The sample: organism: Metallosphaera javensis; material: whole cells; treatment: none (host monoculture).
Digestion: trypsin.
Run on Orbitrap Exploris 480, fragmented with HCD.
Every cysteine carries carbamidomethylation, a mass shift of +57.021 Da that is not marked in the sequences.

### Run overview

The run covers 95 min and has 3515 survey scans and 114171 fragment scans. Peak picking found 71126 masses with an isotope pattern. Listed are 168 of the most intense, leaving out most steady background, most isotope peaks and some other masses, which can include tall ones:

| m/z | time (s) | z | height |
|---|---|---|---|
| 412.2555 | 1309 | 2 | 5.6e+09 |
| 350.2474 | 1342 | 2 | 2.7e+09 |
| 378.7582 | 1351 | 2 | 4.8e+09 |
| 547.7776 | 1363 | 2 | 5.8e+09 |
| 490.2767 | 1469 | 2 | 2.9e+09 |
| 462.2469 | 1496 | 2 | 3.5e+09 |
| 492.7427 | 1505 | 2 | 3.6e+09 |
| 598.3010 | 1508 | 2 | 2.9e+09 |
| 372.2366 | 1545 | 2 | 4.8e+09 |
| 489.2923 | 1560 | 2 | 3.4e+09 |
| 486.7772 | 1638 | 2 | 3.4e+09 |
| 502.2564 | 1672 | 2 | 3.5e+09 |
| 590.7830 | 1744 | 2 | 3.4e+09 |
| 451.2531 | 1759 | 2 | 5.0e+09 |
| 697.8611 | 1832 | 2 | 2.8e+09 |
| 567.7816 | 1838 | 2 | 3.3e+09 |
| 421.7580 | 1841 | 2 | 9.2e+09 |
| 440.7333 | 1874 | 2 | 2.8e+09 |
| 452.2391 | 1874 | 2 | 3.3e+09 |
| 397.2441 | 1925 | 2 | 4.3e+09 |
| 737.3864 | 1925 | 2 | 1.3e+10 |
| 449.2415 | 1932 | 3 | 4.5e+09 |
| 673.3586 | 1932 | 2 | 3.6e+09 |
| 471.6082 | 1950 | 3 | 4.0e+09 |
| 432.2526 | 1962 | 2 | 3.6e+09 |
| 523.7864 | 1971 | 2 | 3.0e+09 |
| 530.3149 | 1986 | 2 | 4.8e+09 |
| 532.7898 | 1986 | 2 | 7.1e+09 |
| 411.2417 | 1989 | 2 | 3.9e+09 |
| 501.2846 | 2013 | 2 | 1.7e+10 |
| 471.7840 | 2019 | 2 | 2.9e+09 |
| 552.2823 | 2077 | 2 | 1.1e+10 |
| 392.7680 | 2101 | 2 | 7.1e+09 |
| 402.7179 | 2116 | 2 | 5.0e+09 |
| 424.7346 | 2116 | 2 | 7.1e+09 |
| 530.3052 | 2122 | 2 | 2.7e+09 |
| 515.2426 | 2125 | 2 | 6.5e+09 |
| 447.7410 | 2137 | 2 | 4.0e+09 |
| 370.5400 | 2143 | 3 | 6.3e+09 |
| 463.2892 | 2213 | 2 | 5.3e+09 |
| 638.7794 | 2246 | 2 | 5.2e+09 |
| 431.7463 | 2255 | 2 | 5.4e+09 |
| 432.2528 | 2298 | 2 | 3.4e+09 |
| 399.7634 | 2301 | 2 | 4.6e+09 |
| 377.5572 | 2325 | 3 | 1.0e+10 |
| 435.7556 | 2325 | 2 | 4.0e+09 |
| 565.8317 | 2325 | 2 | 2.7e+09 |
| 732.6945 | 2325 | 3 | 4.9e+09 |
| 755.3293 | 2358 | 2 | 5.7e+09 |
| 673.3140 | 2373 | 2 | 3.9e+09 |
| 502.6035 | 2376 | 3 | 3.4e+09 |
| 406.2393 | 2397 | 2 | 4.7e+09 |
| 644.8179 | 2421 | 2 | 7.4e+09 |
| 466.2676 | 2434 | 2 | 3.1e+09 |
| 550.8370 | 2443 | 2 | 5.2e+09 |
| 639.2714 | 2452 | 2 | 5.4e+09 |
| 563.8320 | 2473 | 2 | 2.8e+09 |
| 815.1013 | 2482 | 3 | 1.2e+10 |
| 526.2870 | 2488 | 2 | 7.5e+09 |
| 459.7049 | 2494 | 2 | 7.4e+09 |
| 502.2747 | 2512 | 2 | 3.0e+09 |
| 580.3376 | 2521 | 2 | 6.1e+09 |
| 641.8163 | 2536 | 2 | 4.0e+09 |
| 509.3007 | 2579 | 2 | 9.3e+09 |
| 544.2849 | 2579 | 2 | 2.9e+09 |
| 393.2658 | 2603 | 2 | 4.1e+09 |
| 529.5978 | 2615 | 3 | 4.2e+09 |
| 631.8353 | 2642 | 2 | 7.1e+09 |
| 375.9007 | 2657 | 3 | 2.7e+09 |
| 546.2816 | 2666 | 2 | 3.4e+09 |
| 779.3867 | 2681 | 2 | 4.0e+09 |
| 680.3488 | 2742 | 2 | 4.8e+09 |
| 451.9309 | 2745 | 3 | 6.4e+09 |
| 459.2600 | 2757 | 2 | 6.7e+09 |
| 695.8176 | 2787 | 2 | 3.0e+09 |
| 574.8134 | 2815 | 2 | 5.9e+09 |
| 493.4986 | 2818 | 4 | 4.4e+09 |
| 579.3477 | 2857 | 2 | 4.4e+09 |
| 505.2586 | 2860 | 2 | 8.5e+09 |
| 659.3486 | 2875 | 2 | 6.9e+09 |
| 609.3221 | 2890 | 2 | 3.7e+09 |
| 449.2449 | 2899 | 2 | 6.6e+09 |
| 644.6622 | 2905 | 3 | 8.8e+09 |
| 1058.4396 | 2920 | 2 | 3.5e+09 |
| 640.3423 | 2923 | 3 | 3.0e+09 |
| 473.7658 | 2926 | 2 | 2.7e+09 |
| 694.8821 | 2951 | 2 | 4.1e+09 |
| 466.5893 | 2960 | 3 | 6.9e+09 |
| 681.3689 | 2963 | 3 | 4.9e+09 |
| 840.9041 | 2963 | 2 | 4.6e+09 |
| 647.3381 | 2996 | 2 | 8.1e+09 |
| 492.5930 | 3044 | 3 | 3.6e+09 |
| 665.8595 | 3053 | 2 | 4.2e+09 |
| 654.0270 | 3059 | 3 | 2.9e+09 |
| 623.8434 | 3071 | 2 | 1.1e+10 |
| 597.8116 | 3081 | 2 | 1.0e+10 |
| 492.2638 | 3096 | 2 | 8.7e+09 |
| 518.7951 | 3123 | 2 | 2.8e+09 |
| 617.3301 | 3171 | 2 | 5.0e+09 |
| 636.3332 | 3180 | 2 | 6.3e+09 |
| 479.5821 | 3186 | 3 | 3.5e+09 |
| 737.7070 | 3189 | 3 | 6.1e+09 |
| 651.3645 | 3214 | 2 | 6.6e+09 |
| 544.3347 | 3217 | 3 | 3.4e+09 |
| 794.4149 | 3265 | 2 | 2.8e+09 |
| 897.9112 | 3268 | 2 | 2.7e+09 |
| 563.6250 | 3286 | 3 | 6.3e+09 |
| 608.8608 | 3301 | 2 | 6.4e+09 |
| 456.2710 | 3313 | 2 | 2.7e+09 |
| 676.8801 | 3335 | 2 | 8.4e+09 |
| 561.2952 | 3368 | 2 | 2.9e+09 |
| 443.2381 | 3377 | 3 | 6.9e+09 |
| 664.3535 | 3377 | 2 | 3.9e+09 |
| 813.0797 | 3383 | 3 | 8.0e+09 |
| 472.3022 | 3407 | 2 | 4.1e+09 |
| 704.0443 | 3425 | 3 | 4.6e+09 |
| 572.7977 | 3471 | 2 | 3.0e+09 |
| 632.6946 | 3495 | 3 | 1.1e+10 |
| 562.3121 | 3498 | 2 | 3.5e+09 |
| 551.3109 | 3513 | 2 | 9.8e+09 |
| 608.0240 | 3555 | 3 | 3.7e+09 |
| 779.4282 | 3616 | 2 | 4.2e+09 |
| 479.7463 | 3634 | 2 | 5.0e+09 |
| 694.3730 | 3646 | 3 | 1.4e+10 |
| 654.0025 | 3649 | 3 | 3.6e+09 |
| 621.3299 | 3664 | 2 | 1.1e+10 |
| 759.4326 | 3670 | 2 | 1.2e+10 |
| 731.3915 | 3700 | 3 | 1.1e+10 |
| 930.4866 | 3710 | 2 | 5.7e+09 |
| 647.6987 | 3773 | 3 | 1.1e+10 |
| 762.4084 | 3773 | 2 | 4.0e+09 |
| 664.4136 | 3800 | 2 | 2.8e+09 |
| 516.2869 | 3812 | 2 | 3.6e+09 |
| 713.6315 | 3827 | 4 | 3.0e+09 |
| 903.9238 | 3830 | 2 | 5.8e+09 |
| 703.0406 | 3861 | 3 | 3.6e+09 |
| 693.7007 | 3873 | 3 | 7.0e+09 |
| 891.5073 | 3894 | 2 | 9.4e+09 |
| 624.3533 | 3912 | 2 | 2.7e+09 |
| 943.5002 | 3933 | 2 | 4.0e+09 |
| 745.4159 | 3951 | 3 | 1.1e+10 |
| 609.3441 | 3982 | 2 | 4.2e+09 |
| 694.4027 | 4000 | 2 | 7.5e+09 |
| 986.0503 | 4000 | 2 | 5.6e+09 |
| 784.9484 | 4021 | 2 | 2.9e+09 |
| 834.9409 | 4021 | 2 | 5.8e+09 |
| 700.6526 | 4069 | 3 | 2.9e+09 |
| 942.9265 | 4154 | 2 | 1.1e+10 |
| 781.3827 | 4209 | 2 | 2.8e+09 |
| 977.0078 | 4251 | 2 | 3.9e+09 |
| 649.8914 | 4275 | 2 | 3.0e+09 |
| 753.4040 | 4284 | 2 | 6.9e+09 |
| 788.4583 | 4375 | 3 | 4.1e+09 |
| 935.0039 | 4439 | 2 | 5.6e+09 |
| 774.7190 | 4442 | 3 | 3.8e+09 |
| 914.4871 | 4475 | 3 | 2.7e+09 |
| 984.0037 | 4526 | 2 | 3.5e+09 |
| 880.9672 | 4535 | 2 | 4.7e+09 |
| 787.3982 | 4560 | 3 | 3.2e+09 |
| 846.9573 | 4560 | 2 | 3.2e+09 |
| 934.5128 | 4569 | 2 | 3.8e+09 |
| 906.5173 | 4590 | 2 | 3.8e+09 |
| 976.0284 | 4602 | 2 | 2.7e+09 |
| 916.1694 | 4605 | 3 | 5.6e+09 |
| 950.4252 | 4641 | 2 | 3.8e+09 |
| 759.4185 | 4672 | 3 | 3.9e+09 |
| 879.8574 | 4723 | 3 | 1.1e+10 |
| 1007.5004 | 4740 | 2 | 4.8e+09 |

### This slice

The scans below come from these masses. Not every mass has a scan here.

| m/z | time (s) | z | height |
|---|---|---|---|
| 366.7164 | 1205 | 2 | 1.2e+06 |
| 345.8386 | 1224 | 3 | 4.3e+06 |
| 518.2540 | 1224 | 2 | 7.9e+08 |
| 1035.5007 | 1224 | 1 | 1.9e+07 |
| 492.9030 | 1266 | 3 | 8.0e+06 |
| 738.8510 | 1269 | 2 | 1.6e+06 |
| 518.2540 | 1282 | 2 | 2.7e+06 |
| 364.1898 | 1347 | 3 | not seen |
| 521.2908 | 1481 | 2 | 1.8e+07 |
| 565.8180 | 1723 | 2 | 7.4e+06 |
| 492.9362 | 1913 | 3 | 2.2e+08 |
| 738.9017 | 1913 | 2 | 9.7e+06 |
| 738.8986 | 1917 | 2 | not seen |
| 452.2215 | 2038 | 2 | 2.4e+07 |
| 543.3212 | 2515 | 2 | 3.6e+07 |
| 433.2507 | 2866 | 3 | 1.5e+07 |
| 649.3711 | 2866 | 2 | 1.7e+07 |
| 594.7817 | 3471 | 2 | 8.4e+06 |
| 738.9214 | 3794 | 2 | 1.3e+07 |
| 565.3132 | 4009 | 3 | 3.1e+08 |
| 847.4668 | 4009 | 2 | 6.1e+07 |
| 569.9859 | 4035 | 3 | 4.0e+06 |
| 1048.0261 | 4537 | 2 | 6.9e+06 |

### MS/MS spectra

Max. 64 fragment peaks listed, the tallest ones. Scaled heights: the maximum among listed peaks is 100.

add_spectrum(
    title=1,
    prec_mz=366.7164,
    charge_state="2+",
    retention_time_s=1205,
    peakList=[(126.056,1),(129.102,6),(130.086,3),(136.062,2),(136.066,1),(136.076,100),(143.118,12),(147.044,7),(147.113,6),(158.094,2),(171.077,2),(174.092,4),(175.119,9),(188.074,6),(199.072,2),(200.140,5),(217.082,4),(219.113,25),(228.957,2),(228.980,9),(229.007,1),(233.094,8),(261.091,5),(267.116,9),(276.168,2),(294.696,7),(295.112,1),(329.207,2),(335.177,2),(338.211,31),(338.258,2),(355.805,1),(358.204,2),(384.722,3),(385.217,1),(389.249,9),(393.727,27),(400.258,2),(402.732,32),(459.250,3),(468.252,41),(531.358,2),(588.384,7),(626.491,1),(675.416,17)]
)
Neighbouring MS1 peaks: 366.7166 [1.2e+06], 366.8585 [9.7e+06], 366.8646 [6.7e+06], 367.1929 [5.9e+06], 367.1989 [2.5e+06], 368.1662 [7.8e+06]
Assignment: unknown

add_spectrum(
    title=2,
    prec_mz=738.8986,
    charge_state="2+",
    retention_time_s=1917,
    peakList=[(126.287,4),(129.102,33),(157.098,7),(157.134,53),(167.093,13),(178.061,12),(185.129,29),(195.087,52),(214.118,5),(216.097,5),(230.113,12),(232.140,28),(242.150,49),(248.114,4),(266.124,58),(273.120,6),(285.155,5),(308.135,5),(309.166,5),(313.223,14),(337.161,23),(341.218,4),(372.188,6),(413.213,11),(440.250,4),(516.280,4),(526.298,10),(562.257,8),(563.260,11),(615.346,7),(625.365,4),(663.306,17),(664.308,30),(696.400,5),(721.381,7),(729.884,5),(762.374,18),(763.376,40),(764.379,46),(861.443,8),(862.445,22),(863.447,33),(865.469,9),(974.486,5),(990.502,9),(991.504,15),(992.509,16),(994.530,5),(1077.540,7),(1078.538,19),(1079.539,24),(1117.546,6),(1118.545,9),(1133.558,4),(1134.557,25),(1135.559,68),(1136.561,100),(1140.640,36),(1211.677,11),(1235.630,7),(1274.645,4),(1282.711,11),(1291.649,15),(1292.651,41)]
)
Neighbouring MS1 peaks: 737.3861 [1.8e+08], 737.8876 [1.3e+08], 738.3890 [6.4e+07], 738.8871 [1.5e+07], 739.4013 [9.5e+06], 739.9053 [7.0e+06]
Assignment: GHAAPALYAVLHEK
Confidence: 99%
Fragment matches: b3 = 266.124 | b2 = 195.087 | y10 = 1140.640 | y1-H2O = 129.102 | b4 = 337.161 | a2 = 167.093 | y12 = 1282.711 | y3 = 413.213 | y11 = 1211.677 | y4 = 526.298 | int(PALYAV) = 615.346 | y6 = 696.400 | a4 = 309.166 | b3-H2O = 248.114 | int(PALYA) = 516.280 | y5 = 625.365
Likely co-fragmented peptide: AIGVGSQVVTSQDGR (2+), giving b2 = 185.129 | y2 = 232.140 | b3 = 242.150 | b4 = 341.218 | y5 = 562.257 | y6 = 663.306 | y7 = 762.374 | y8 = 861.443 | y11 = 1133.558

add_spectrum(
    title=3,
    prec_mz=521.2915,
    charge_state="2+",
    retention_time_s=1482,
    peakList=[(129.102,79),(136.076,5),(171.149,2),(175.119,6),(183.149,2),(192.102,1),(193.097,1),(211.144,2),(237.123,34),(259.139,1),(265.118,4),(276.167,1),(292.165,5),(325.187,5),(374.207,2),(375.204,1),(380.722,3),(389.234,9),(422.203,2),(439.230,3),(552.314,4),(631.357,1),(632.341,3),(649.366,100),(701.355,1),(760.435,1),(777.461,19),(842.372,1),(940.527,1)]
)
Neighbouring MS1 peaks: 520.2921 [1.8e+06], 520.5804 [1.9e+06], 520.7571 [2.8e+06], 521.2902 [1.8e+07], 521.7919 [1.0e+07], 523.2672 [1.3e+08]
Assignment: no peptide assigned

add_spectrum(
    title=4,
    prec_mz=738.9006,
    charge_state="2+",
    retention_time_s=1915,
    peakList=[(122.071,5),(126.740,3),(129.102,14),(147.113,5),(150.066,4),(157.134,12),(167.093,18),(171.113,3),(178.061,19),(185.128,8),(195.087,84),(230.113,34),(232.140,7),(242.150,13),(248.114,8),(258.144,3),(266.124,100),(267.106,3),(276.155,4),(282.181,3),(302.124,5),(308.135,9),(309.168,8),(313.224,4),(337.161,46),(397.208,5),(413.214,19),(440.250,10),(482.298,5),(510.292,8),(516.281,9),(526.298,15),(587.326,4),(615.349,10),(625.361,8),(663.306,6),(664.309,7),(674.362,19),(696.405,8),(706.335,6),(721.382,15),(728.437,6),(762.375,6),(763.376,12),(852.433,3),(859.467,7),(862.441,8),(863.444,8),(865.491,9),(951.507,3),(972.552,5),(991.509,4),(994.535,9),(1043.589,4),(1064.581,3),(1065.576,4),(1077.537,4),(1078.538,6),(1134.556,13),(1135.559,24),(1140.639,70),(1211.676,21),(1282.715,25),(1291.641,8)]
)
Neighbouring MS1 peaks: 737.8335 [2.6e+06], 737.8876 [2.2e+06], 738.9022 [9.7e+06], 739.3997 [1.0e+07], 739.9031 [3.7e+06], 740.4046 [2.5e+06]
The same precursor as scan 2 and at about the same time. Recurring here: that scan's b4, y3, y4, y5, y6, y10, y11 and y12.
Assignment: GHAAPALYAVLHEK
Confidence: 99%
Fragment matches: b3 = 266.124 | b2 = 195.087 | y10 = 1140.639 | b4 = 337.161 | y12 = 1282.715 | y11 = 1211.676 | y3 = 413.214 | a2 = 167.093 | y4 = 526.298 | y1-H2O = 129.102 | int(AL-CO) = 157.134 | int(PALYAV) = 615.349 | int(PALYA) = 516.281 | y5 = 625.361 | a4 = 309.168 | b3-H2O = 248.114 | y6 = 696.405 | int(AL) = 185.128 | y7 = 859.467 | y1 = 147.113 | y8 = 972.552 | y9 = 1043.589 | b11 iso1 = 1065.576 | y2 = 276.155 | y2-H2O = 258.144 | b11 = 1064.581 | int(AV) = 171.113 | b9 = 852.433 | int(PAL) = 282.181 | b10 = 951.507

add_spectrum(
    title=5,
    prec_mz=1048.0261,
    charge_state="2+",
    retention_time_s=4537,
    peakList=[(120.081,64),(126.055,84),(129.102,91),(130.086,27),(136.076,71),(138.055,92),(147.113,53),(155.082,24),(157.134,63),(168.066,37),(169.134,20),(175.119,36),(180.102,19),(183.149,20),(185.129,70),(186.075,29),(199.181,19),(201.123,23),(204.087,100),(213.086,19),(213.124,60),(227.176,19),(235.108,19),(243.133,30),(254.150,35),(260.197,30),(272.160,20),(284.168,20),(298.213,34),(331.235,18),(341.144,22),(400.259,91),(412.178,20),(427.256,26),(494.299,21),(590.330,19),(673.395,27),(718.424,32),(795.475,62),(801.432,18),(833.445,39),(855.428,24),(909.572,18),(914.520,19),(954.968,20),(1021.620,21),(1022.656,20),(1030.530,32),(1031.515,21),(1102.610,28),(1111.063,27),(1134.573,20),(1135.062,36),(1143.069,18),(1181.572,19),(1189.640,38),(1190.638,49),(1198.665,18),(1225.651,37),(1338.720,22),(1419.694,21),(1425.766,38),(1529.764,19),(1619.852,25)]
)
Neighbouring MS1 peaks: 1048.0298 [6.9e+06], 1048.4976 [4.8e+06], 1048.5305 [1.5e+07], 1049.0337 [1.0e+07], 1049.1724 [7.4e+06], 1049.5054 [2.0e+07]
Assignment: ALSFFSDEGNLLQCIPGVK
Confidence: 90%
Fragment matches: y1-H2O = 129.102 | y4 = 400.259 | b2 = 185.129 | F immonium = 120.081 | a2 = 157.134 | y1 = 147.113 | b3-H2O = 254.150 | y1-NH3 = 130.086 | b3 = 272.160 | y8 = 914.520 | y14 = 1529.764 | y7 = 801.432 | y11 = 1198.665

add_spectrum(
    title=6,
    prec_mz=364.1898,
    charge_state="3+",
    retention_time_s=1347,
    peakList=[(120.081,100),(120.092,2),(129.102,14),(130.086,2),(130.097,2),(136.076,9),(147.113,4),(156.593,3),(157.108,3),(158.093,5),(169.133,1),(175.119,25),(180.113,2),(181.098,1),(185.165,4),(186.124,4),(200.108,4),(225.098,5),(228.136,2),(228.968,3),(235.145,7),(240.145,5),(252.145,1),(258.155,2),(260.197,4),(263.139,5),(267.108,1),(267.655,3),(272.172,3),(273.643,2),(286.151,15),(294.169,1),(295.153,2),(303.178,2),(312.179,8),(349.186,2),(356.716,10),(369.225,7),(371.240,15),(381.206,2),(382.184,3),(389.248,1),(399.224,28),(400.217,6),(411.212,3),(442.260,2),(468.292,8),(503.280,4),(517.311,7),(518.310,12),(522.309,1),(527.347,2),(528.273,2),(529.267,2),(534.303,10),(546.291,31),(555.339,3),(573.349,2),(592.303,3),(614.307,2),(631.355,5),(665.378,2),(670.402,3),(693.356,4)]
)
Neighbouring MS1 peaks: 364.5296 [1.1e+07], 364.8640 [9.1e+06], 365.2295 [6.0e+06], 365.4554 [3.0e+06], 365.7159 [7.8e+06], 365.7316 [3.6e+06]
Assignment: no confident match

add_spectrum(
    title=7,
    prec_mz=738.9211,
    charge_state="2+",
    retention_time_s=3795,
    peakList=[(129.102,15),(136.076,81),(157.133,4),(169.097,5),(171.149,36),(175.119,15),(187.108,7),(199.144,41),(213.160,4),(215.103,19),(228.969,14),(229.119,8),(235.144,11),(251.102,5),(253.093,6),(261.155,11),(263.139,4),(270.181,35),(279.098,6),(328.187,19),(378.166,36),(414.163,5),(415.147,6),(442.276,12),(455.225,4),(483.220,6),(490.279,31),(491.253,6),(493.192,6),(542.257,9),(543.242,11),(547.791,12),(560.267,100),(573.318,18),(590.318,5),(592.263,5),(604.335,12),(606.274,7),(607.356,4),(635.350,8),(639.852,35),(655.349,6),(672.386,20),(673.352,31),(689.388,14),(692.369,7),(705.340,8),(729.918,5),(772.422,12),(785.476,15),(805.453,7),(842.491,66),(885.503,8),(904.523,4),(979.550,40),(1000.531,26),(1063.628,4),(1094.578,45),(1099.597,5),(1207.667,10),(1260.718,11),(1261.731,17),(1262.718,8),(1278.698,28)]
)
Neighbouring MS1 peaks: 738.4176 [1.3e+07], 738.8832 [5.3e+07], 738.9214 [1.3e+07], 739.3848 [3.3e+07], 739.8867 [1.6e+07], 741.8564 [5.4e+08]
Assignment: VVALDHGLVMGPLR
Confidence: 99%
Fragment matches: y8 = 842.491 | y10 = 1094.578 | b2 = 199.144 | y9 = 979.550 | a2 = 171.149 | b3 = 270.181 | y12++ = 639.852 | y9++ = 490.279 | y12 = 1278.698 | y6 = 672.386 | y5 = 573.318 | y7 = 785.476 | y1 = 175.119 | y13++ = 689.388 | y11++ = 604.335 | y10++ = 547.791 | y4 = 442.276 | y11 = 1207.667 | b6 = 635.350 | int(LD) = 229.119 | b8 = 805.453 | b7 = 692.369 | int(DH) = 253.093 | precursor-H2O++ = 729.918 | a6 = 607.356 | b9 = 904.523 | int(LV) = 213.160

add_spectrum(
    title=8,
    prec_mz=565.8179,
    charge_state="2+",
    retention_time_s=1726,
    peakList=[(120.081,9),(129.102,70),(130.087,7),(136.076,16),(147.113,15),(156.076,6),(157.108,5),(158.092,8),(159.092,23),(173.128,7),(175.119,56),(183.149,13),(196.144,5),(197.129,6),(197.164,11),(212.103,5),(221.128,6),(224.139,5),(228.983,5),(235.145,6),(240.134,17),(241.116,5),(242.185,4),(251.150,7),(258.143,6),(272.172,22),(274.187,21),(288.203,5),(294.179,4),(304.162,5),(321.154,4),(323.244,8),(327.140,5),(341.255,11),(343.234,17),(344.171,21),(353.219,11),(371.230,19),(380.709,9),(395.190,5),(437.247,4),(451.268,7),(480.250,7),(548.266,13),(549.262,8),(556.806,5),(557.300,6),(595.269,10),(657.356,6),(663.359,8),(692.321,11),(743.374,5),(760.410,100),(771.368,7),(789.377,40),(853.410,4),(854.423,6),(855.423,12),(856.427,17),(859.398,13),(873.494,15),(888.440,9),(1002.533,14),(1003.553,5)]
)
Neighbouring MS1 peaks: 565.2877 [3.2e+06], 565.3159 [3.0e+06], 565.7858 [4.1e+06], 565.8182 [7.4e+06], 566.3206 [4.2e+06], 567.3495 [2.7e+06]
Assignment: KEIPGFIGNR
Confidence: 99%
Fragment matches: y7 = 760.410 | y1 = 175.119 | b3 = 371.230 | b2-H2O = 240.134 | a3 = 343.234 | y8 = 873.494 | y9 = 1002.533 | b3-H2O = 353.219 | y7++ = 380.709 | F immonium = 120.081 | y1-NH3 = 158.092 | y6 = 663.359 | precursor-NH3++ = 557.300 | b2 = 258.143 | precursor-H2O++ = 556.806 | b2-NH3 = 241.116 | y7-NH3 = 743.374 | y1-H2O = 157.108 | y8++ = 437.247

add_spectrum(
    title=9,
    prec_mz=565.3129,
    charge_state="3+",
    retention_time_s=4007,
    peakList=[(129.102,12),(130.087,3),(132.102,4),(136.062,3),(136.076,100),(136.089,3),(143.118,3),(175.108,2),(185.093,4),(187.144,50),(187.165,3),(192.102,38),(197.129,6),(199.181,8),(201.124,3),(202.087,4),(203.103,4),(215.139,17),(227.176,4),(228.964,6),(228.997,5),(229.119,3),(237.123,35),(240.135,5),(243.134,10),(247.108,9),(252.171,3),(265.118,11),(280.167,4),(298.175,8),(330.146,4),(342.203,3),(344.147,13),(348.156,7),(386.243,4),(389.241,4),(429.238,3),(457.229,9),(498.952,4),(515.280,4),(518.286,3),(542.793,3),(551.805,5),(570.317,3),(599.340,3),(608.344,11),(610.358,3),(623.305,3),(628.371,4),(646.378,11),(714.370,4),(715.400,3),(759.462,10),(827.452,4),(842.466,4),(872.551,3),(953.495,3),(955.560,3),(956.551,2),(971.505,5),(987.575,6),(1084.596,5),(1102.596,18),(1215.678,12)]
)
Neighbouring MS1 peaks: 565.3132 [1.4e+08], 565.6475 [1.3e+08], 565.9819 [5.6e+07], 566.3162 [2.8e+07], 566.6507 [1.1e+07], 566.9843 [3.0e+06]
Assignment: YTTIIDDILKEKEI
Confidence: 99%
Fragment matches: Y immonium = 136.076 | int(TI-CO) = 187.144 | a2 = 237.123 | y9 = 1102.596 | int(TI) = 215.139 | int(IDD) = 344.147 | y10 = 1215.678 | b2 = 265.118 | y5 = 646.378 | y10++ = 608.344 | y2-H2O = 243.134 | y6 = 759.462 | b2-H2O = 247.108 | int(IIDD) = 457.229 | int(II-CO) = 199.181 | b3-H2O = 348.156 | int(TI-H2O) = 197.129 | y8 = 987.575 | y9-H2O = 1084.596 | y9++ = 551.805 | int(TT) = 203.103 | int(KEK) = 386.243 | y5-H2O = 628.371 | int(II) = 227.176 | int(TT-H2O) = 185.093 | y3 = 389.241 | y1 = 132.102 | int(KEKE) = 515.280 | y4 = 518.286 | int(ID) = 229.119 | y10-H2O++ = 599.340 | y9-H2O++ = 542.793 | y7 = 872.551 | int(ID-CO) = 201.124 | y12++ = 715.400 | int(IID) = 342.203 | int(TT-CO) = 175.108

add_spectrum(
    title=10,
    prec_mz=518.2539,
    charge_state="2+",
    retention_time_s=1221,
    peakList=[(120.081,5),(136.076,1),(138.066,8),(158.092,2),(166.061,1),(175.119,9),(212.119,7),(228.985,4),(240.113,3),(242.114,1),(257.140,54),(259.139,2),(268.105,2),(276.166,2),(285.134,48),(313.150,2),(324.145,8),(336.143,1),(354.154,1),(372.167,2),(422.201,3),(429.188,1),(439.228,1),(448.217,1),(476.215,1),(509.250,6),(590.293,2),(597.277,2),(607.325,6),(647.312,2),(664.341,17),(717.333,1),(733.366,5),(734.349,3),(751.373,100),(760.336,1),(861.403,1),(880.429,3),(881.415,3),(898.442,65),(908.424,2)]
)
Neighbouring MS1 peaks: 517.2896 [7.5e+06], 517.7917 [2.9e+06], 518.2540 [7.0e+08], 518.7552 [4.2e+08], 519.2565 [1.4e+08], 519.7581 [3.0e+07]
Assignment: HFSGPAYTR
Confidence: 99%
Fragment matches: y7 = 751.373 | y8 = 898.442 | a2 = 257.140 | b2 = 285.134 | y6 = 664.341 | y1 = 175.119 | precursor-H2O++ = 509.250 | y5 = 607.325 | y7-H2O = 733.366 | F immonium = 120.081 | y7-NH3 = 734.349 | y8-H2O = 880.429 | y8-NH3 = 881.415 | y3-NH3 = 422.201 | y5-NH3 = 590.293 | y2 = 276.166 | int(SGPA) = 313.150 | b6 = 597.277 | y2-NH3 = 259.139 | y1-NH3 = 158.092 | b3 = 372.167 | y6-NH3 = 647.312 | b4 = 429.188 | b3-H2O = 354.154 | y3 = 439.228 | int(SGP) = 242.114 | b7 = 760.336 | Y immonium = 136.076

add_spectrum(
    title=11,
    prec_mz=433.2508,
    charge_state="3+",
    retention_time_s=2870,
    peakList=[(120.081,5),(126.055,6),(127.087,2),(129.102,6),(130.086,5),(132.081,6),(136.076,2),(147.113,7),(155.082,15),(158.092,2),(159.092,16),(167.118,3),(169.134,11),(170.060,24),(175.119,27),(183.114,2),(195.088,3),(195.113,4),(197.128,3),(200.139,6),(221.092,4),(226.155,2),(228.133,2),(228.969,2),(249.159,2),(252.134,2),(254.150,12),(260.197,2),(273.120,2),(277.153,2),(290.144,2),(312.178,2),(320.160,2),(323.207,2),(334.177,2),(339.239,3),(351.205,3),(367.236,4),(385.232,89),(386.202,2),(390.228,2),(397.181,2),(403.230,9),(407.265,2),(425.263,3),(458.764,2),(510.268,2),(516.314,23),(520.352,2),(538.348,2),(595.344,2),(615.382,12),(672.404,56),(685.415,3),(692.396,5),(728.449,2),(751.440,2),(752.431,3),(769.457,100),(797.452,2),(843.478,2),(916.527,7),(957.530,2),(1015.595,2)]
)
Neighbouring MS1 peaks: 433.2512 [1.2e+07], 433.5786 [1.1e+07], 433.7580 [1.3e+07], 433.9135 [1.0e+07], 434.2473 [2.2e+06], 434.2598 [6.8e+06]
Assignment: NLINGTFLIHR
Confidence: 90%
Fragment matches: y1 = 175.119 | a2 = 200.139 | F immonium = 120.081 | y3 = 425.263 | y5 = 685.415 | y2 = 312.178 | b3-H2O = 323.207 | y4 = 538.348 | b2 = 228.133 | y7 = 843.478 | y8 = 957.530 | y1-NH3 = 158.092

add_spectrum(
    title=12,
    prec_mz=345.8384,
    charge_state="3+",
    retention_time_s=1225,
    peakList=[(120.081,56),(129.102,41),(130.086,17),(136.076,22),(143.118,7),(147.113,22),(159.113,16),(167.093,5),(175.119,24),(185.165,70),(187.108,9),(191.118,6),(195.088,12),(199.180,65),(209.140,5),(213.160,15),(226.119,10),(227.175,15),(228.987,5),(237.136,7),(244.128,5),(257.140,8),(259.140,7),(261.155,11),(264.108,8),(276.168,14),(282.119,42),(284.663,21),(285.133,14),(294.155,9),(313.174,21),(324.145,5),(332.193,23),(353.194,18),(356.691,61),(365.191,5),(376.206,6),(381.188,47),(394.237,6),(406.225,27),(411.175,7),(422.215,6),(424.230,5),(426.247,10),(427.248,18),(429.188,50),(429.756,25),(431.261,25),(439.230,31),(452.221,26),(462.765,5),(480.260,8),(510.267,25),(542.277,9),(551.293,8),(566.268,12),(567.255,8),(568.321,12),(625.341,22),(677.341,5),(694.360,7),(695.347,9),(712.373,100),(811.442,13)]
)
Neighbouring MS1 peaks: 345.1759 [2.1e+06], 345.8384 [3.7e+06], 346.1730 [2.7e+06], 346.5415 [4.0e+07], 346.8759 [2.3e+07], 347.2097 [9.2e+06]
The same neutral mass as scan 10, in a different charge state and at about the same time. Recurring here: scan 10's b2, b4, y1, y2 and y3.
Assignment: HFSGPAYTR
Confidence: 99%
Fragment matches: F immonium = 120.081 | b4 = 429.188 | y3 = 439.230 | y4 = 510.267 | y1 = 175.119 | Y immonium = 136.076 | b2 = 285.133 | y2 = 276.168 | int(GPA) = 226.119 | a2 = 257.140 | y2-NH3 = 259.140 | b4-H2O = 411.175
Likely co-fragmented peptide: ILVSGHVANK (3+), giving y1 = 147.113 | b2 = 227.175 | y2 = 261.155 | y3 = 332.193 | y4 = 431.261 | y5 = 568.321 | y6 = 625.341 | y7 = 712.373 | y8 = 811.442

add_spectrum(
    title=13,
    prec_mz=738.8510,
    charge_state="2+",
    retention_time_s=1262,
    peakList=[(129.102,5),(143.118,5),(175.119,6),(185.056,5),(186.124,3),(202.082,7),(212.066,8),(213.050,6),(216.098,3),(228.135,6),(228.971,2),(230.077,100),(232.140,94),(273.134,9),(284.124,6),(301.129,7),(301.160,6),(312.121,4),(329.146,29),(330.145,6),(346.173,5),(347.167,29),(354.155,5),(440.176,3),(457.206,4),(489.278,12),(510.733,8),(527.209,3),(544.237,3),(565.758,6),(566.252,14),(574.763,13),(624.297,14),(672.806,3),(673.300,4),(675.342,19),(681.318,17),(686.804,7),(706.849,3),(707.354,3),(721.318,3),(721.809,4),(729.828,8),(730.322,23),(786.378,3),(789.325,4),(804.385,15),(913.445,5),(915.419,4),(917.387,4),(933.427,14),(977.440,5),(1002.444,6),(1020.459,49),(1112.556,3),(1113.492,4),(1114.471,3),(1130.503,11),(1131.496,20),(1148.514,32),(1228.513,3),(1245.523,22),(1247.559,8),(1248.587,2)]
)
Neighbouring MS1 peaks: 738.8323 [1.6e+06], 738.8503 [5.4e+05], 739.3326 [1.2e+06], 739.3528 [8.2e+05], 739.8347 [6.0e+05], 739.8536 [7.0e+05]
Assignment: HYAKPVGEDM[Oxidation]WK
Confidence: 60%
Other possibilities: other 40%
Fragment matches: a2 = 273.134 | b2 = 301.129 | y8 = 977.440 | y1-H2O = 129.102 | y8-CH4SO = 913.445 | b3-H2O = 354.155 | precursor-CH4SO++ iso1 = 707.354 | precursor-CH4SO++ = 706.849

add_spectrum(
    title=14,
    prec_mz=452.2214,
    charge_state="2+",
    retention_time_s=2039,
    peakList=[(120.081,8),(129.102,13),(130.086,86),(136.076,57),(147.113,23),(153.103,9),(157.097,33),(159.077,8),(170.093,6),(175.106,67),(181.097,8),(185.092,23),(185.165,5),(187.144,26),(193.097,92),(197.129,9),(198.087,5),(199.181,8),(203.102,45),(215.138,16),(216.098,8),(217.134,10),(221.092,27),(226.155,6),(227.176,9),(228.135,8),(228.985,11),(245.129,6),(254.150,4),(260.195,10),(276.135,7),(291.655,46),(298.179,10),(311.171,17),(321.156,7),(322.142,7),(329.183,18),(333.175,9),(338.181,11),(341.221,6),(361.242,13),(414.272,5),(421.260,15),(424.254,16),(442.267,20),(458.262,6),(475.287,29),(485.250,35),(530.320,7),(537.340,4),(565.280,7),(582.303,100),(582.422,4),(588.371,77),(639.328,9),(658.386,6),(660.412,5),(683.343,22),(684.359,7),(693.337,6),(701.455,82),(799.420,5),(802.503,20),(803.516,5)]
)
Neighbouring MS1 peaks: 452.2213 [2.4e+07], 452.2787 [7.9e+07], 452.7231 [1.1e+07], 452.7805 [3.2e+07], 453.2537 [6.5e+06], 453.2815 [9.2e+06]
Assignment: GYTPFYR
Confidence: 95%
Fragment matches: y4 = 582.303 | a2 = 193.097 | Y immonium = 136.076 | y4++ = 291.655 | y3 = 485.250 | b2 = 221.092 | y5 = 683.343 | y2 = 338.181 | y5-H2O++ = 333.175 | F immonium = 120.081 | y4-NH3 = 565.280 | b3 = 322.142 | y2-NH3 = 321.156
Likely co-fragmented peptide: TTILNTIK (2+), giving y1 = 147.113 | b2 = 203.102 | y2 = 260.195 | y3 = 361.242 | y4 = 475.287 | y5 = 588.371 | y6 = 701.455 | y7 = 802.503

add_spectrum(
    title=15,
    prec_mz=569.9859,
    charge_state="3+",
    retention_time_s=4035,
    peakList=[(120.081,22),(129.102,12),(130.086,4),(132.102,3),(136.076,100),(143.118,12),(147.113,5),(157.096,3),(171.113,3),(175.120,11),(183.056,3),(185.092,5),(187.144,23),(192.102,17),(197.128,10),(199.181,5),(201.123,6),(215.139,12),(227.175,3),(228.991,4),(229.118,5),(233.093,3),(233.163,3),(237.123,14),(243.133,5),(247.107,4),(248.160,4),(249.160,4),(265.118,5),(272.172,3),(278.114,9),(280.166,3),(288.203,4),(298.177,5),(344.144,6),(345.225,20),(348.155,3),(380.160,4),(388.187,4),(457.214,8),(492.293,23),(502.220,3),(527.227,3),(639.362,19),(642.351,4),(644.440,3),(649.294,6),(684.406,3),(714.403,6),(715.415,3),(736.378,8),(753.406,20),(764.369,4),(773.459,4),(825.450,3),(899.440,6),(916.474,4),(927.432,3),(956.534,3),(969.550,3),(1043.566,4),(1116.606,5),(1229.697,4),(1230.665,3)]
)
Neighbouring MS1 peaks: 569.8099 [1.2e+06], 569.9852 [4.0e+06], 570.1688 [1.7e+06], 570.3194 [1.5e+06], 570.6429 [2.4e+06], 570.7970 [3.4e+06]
Assignment: YTTIIDDILK[Methyl]EKEI
Confidence: 10%
Other possibilities: YTTIIDDILKEK[Methyl]EI 10%; YTTIID[Methyl]DILKEKEI 5%; YTTIIDD[Methyl]ILKEKEI 5%; other 70%
The doubt is over which residue is modified.
Fragment matches (best match): Y immonium = 136.076 | y8-H2O++ = 492.293 | a2 = 237.123 | int(IDD) = 344.144 | b2 = 265.118 | y2-H2O = 243.133 | y9 = 1116.606 | y10 = 1229.697 | b2-H2O = 247.107 | b3-H2O = 348.155 | y1 = 132.102

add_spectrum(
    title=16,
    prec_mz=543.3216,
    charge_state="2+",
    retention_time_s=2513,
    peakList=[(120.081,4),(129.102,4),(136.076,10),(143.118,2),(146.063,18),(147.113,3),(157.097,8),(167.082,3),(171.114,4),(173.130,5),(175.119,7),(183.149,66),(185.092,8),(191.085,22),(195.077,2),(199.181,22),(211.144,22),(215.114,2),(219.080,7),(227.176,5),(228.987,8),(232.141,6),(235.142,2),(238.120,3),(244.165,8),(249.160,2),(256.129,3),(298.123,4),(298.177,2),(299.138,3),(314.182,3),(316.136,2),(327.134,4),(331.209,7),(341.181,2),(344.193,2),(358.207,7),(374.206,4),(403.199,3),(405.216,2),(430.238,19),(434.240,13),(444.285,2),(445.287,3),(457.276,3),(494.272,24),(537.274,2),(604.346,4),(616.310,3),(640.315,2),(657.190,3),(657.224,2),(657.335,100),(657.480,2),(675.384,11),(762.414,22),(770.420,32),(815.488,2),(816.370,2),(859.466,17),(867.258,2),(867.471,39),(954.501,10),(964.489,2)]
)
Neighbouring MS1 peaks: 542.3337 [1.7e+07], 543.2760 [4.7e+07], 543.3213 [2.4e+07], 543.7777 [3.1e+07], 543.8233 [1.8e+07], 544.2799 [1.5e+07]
Assignment: IIPSAFVNPK
Confidence: 99%
Fragment matches: y7 = 762.414 | a2 = 199.181 | y8++ = 430.238 | y8 = 859.466 | y6 = 675.384 | y2 = 244.165 | y3 = 358.207 | b2 = 227.176 | y5 = 604.346 | y1-H2O = 129.102 | F immonium = 120.081 | int(PSA-H2O) = 238.120 | int(PSAF) = 403.199 | int(PSAFVN) = 616.310 | y1 = 147.113 | y4 = 457.276 | int(PSA) = 256.129 | int(IPS) = 298.177 | y3-NH3 = 341.181 | int(SAFV) = 405.216

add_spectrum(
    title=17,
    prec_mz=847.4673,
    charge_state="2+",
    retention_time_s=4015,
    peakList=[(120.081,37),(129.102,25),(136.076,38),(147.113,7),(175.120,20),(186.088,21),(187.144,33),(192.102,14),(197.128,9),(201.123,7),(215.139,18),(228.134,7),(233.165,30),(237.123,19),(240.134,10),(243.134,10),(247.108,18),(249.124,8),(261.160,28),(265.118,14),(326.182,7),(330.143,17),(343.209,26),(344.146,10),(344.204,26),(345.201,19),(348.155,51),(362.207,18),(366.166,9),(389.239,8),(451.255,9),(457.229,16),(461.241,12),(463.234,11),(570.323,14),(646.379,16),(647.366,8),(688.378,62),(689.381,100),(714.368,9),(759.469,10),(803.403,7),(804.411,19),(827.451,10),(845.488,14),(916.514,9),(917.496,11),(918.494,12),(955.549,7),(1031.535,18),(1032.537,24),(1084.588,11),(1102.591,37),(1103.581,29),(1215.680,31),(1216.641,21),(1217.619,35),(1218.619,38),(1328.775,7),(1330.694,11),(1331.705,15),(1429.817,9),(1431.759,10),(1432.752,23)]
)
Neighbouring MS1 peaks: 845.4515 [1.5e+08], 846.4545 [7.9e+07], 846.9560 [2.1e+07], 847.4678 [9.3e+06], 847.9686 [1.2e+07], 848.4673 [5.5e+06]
The same neutral mass as scan 9, in a different charge state and at about the same time. Recurring here: scan 9's b2, y3, y5, y6, y9 and y10.
Assignment: YTTIIDDILKEKEI
Confidence: 99%
Fragment matches: b3-H2O = 348.155 | Y immonium = 136.076 | y9 = 1102.591 | y10 = 1215.680 | a2 = 237.123 | b2-H2O = 247.108 | y5 = 646.379 | int(IIDD) = 457.229 | b2 = 265.118 | b4-H2O = 461.241 | y9-H2O = 1084.588 | int(IDD) = 344.146 | y6 = 759.469 | y2-H2O = 243.134 | y12 = 1429.817 | b3 = 366.166 | y3 = 389.239 | y11 = 1328.775

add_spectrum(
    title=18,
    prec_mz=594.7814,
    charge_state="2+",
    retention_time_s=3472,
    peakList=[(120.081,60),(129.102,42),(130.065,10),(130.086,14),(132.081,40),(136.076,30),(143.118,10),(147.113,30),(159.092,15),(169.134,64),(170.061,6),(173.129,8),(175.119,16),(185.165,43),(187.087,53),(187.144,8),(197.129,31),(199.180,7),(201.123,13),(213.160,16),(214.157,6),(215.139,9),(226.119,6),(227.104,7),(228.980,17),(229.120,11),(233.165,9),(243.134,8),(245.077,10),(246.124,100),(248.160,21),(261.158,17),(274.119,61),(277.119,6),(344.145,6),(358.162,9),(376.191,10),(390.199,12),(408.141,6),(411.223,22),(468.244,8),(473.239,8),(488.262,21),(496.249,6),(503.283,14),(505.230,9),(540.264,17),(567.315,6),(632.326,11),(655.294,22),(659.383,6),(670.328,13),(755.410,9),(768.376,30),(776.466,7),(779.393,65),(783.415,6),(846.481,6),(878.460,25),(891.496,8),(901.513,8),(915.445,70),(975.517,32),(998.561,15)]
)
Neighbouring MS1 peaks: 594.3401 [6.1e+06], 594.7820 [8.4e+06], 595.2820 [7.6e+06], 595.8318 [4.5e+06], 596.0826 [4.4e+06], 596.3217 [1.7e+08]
Assignment: SWFLDEYTK
Confidence: 99%
Fragment matches: a2 = 246.124 | y7 = 915.445 | b2 = 274.119 | F immonium = 120.081 | y1-H2O = 129.102 | Y immonium = 136.076 | y1 = 147.113 | y6 = 768.376 | y5 = 655.294 | y3 = 411.223 | y2 = 248.160 | y4 = 540.264 | W immonium = 159.092 | y1-NH3 = 130.086 | int(FLDE) = 505.230 | int(LDE) = 358.162 | int(DEY) = 408.141

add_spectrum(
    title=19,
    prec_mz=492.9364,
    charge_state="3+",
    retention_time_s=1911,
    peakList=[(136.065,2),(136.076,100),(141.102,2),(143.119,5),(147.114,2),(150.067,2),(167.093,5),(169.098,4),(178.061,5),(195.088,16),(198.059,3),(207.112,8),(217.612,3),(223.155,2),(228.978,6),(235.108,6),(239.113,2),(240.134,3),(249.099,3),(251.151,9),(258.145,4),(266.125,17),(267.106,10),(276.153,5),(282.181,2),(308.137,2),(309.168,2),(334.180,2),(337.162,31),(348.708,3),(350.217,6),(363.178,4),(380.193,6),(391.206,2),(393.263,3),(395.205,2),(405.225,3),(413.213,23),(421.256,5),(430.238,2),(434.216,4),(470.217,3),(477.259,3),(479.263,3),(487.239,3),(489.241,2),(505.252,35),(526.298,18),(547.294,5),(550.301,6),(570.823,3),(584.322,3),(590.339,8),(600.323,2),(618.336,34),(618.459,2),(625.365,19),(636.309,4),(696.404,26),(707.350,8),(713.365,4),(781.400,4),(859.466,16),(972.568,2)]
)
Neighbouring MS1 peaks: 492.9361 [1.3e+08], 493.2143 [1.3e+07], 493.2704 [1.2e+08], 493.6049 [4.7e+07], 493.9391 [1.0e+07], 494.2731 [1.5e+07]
The same neutral mass as scan 4, in a different charge state and at about the same time. The peaks in common include that scan's b4, y1, y2, y3, y4, y5, y6 and y7.
Assignment: GHAAPALYAVLHEK
Confidence: 99%
Fragment matches: Y immonium = 136.076 | b6 = 505.252 | b7 = 618.336 | b4 = 337.162 | y6 = 696.404 | y3 = 413.213 | y5 = 625.365 | y4 = 526.298 | b3 = 266.125 | y7 = 859.466 | b2 = 195.088 | int(LH) = 251.151 | a7 = 590.339 | y3++ = 207.112 | int(YA) = 235.108 | int(VLH) = 350.217 | int(LHE) = 380.193 | y2 = 276.153 | a2 = 167.093 | int(AVLH) = 421.256 | int(AP) = 169.098 | b5 = 434.216 | y2-H2O = 258.145 | b8 = 781.400 | int(AAP) = 240.134 | int(VLHE) = 479.263 | a6 = 477.259 | b5++ = 217.612 | y6++ = 348.708 | b6-H2O = 487.239 | y10++ = 570.823 | int(AP-CO) = 141.102 | y1 = 147.114 | y7++ = 430.238 | b8++ = 391.206 | int(PAL) = 282.181 | int(LH-CO) = 223.155 | b7-H2O = 600.323 | a4 = 309.168 | y3-H2O = 395.205

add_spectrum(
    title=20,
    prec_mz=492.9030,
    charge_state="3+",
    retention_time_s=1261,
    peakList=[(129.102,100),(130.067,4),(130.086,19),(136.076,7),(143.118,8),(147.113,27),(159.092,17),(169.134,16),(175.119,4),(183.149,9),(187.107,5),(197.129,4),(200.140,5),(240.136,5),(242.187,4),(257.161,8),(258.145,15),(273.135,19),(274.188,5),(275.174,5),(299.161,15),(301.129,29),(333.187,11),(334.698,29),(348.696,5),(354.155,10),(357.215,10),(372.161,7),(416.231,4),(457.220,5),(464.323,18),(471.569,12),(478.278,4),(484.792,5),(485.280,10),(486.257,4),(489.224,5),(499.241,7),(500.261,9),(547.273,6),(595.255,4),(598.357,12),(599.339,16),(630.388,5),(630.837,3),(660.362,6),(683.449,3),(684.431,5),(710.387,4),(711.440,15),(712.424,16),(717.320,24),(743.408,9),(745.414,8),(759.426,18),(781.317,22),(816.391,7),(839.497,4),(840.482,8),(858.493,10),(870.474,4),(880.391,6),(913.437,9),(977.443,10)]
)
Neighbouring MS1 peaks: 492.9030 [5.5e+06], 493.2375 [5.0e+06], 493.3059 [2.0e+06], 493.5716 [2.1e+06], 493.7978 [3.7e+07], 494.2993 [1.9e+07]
Assignment: HYAKPVGEDM[Oxidation]WK
Confidence: 99%
Fragment matches: y1-H2O = 129.102 | b2 = 301.129 | y1 = 147.113 | y6-CH4SO = 717.320 | y6 = 781.317 | a2 = 273.135 | y1-NH3 = 130.086 | W immonium = 159.092 | b5++ = 299.161 | precursor-CH4SO+++ = 471.569 | b3-H2O = 354.155 | y8 = 977.443 | b4 = 500.261 | y8-CH4SO = 913.437 | Y immonium = 136.076 | b9++ = 499.241 | y7-CH4SO = 816.391 | y7 = 880.391 | b6++ = 348.696 | y8++ = 489.224 | y3-CH4SO = 416.231 | y4 = 595.255
Likely co-fragmented peptide: KLDEIIQK (2+), giving b2 = 242.187 | y2 = 275.174 | b3 = 357.215 | b4 = 486.257 | b5 = 599.339 | b6 = 712.424 | y6 = 745.414 | b7 = 840.482 | y7 = 858.493

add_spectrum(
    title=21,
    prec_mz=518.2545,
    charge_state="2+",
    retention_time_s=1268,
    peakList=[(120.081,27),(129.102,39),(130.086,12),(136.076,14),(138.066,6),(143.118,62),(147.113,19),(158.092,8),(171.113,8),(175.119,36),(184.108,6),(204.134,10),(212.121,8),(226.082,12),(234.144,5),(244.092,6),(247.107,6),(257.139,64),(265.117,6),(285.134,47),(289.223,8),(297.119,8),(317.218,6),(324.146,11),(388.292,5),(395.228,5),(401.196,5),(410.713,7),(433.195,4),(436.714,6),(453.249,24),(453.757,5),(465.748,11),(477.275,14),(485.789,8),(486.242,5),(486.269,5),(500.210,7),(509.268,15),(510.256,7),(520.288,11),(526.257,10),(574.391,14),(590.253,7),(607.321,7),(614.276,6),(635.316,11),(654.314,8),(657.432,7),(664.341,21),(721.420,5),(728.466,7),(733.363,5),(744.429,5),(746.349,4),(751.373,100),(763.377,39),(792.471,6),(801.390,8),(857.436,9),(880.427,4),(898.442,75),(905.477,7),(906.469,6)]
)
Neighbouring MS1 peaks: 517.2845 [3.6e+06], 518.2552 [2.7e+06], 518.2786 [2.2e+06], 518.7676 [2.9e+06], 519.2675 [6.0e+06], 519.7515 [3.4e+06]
The same precursor as scan 10. Recurring here: scan 10's b2, y1, y5, y6, y7 and y8.
Assignment: HFSGPAYTR
Confidence: 99%
Fragment matches: y7 = 751.373 | y8 = 898.442 | a2 = 257.139 | b2 = 285.134 | y1 = 175.119 | F immonium = 120.081 | y6 = 664.341 | Y immonium = 136.076 | y1-NH3 = 158.092 | y5 = 607.321 | int(YT) = 265.117 | int(YT-H2O) = 247.107 | y7-H2O = 733.363 | y8-H2O = 880.427

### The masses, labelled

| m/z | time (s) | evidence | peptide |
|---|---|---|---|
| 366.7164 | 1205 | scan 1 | unlabelled |
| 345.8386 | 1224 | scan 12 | HFSGPAYTR |
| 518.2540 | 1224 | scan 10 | HFSGPAYTR |
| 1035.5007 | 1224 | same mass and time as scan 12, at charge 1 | HFSGPAYTR |
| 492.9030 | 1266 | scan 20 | HYAKPVGEDM[Oxidation]WK |
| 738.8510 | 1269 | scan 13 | HYAKPVGEDM[Oxidation]WK (uncertain) |
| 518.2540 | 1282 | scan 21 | HFSGPAYTR |
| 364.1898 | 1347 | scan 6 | unlabelled |
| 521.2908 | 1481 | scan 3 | unlabelled |
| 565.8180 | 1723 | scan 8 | KEIPGFIGNR |
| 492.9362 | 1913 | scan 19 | GHAAPALYAVLHEK |
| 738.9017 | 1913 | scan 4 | GHAAPALYAVLHEK |
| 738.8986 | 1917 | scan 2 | GHAAPALYAVLHEK |
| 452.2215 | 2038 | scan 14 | GYTPFYR |
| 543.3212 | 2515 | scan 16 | IIPSAFVNPK |
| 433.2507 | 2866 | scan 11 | NLINGTFLIHR |
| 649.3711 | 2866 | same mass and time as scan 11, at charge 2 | NLINGTFLIHR |
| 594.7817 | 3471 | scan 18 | SWFLDEYTK |
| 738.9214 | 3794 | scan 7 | VVALDHGLVMGPLR |
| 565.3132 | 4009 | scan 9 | YTTIIDDILKEKEI |
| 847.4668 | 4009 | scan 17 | YTTIIDDILKEKEI |
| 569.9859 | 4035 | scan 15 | YTTIIDDILK[Methyl]EKEI (only a guess) |
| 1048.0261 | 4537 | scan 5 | ALSFFSDEGNLLQCIPGVK |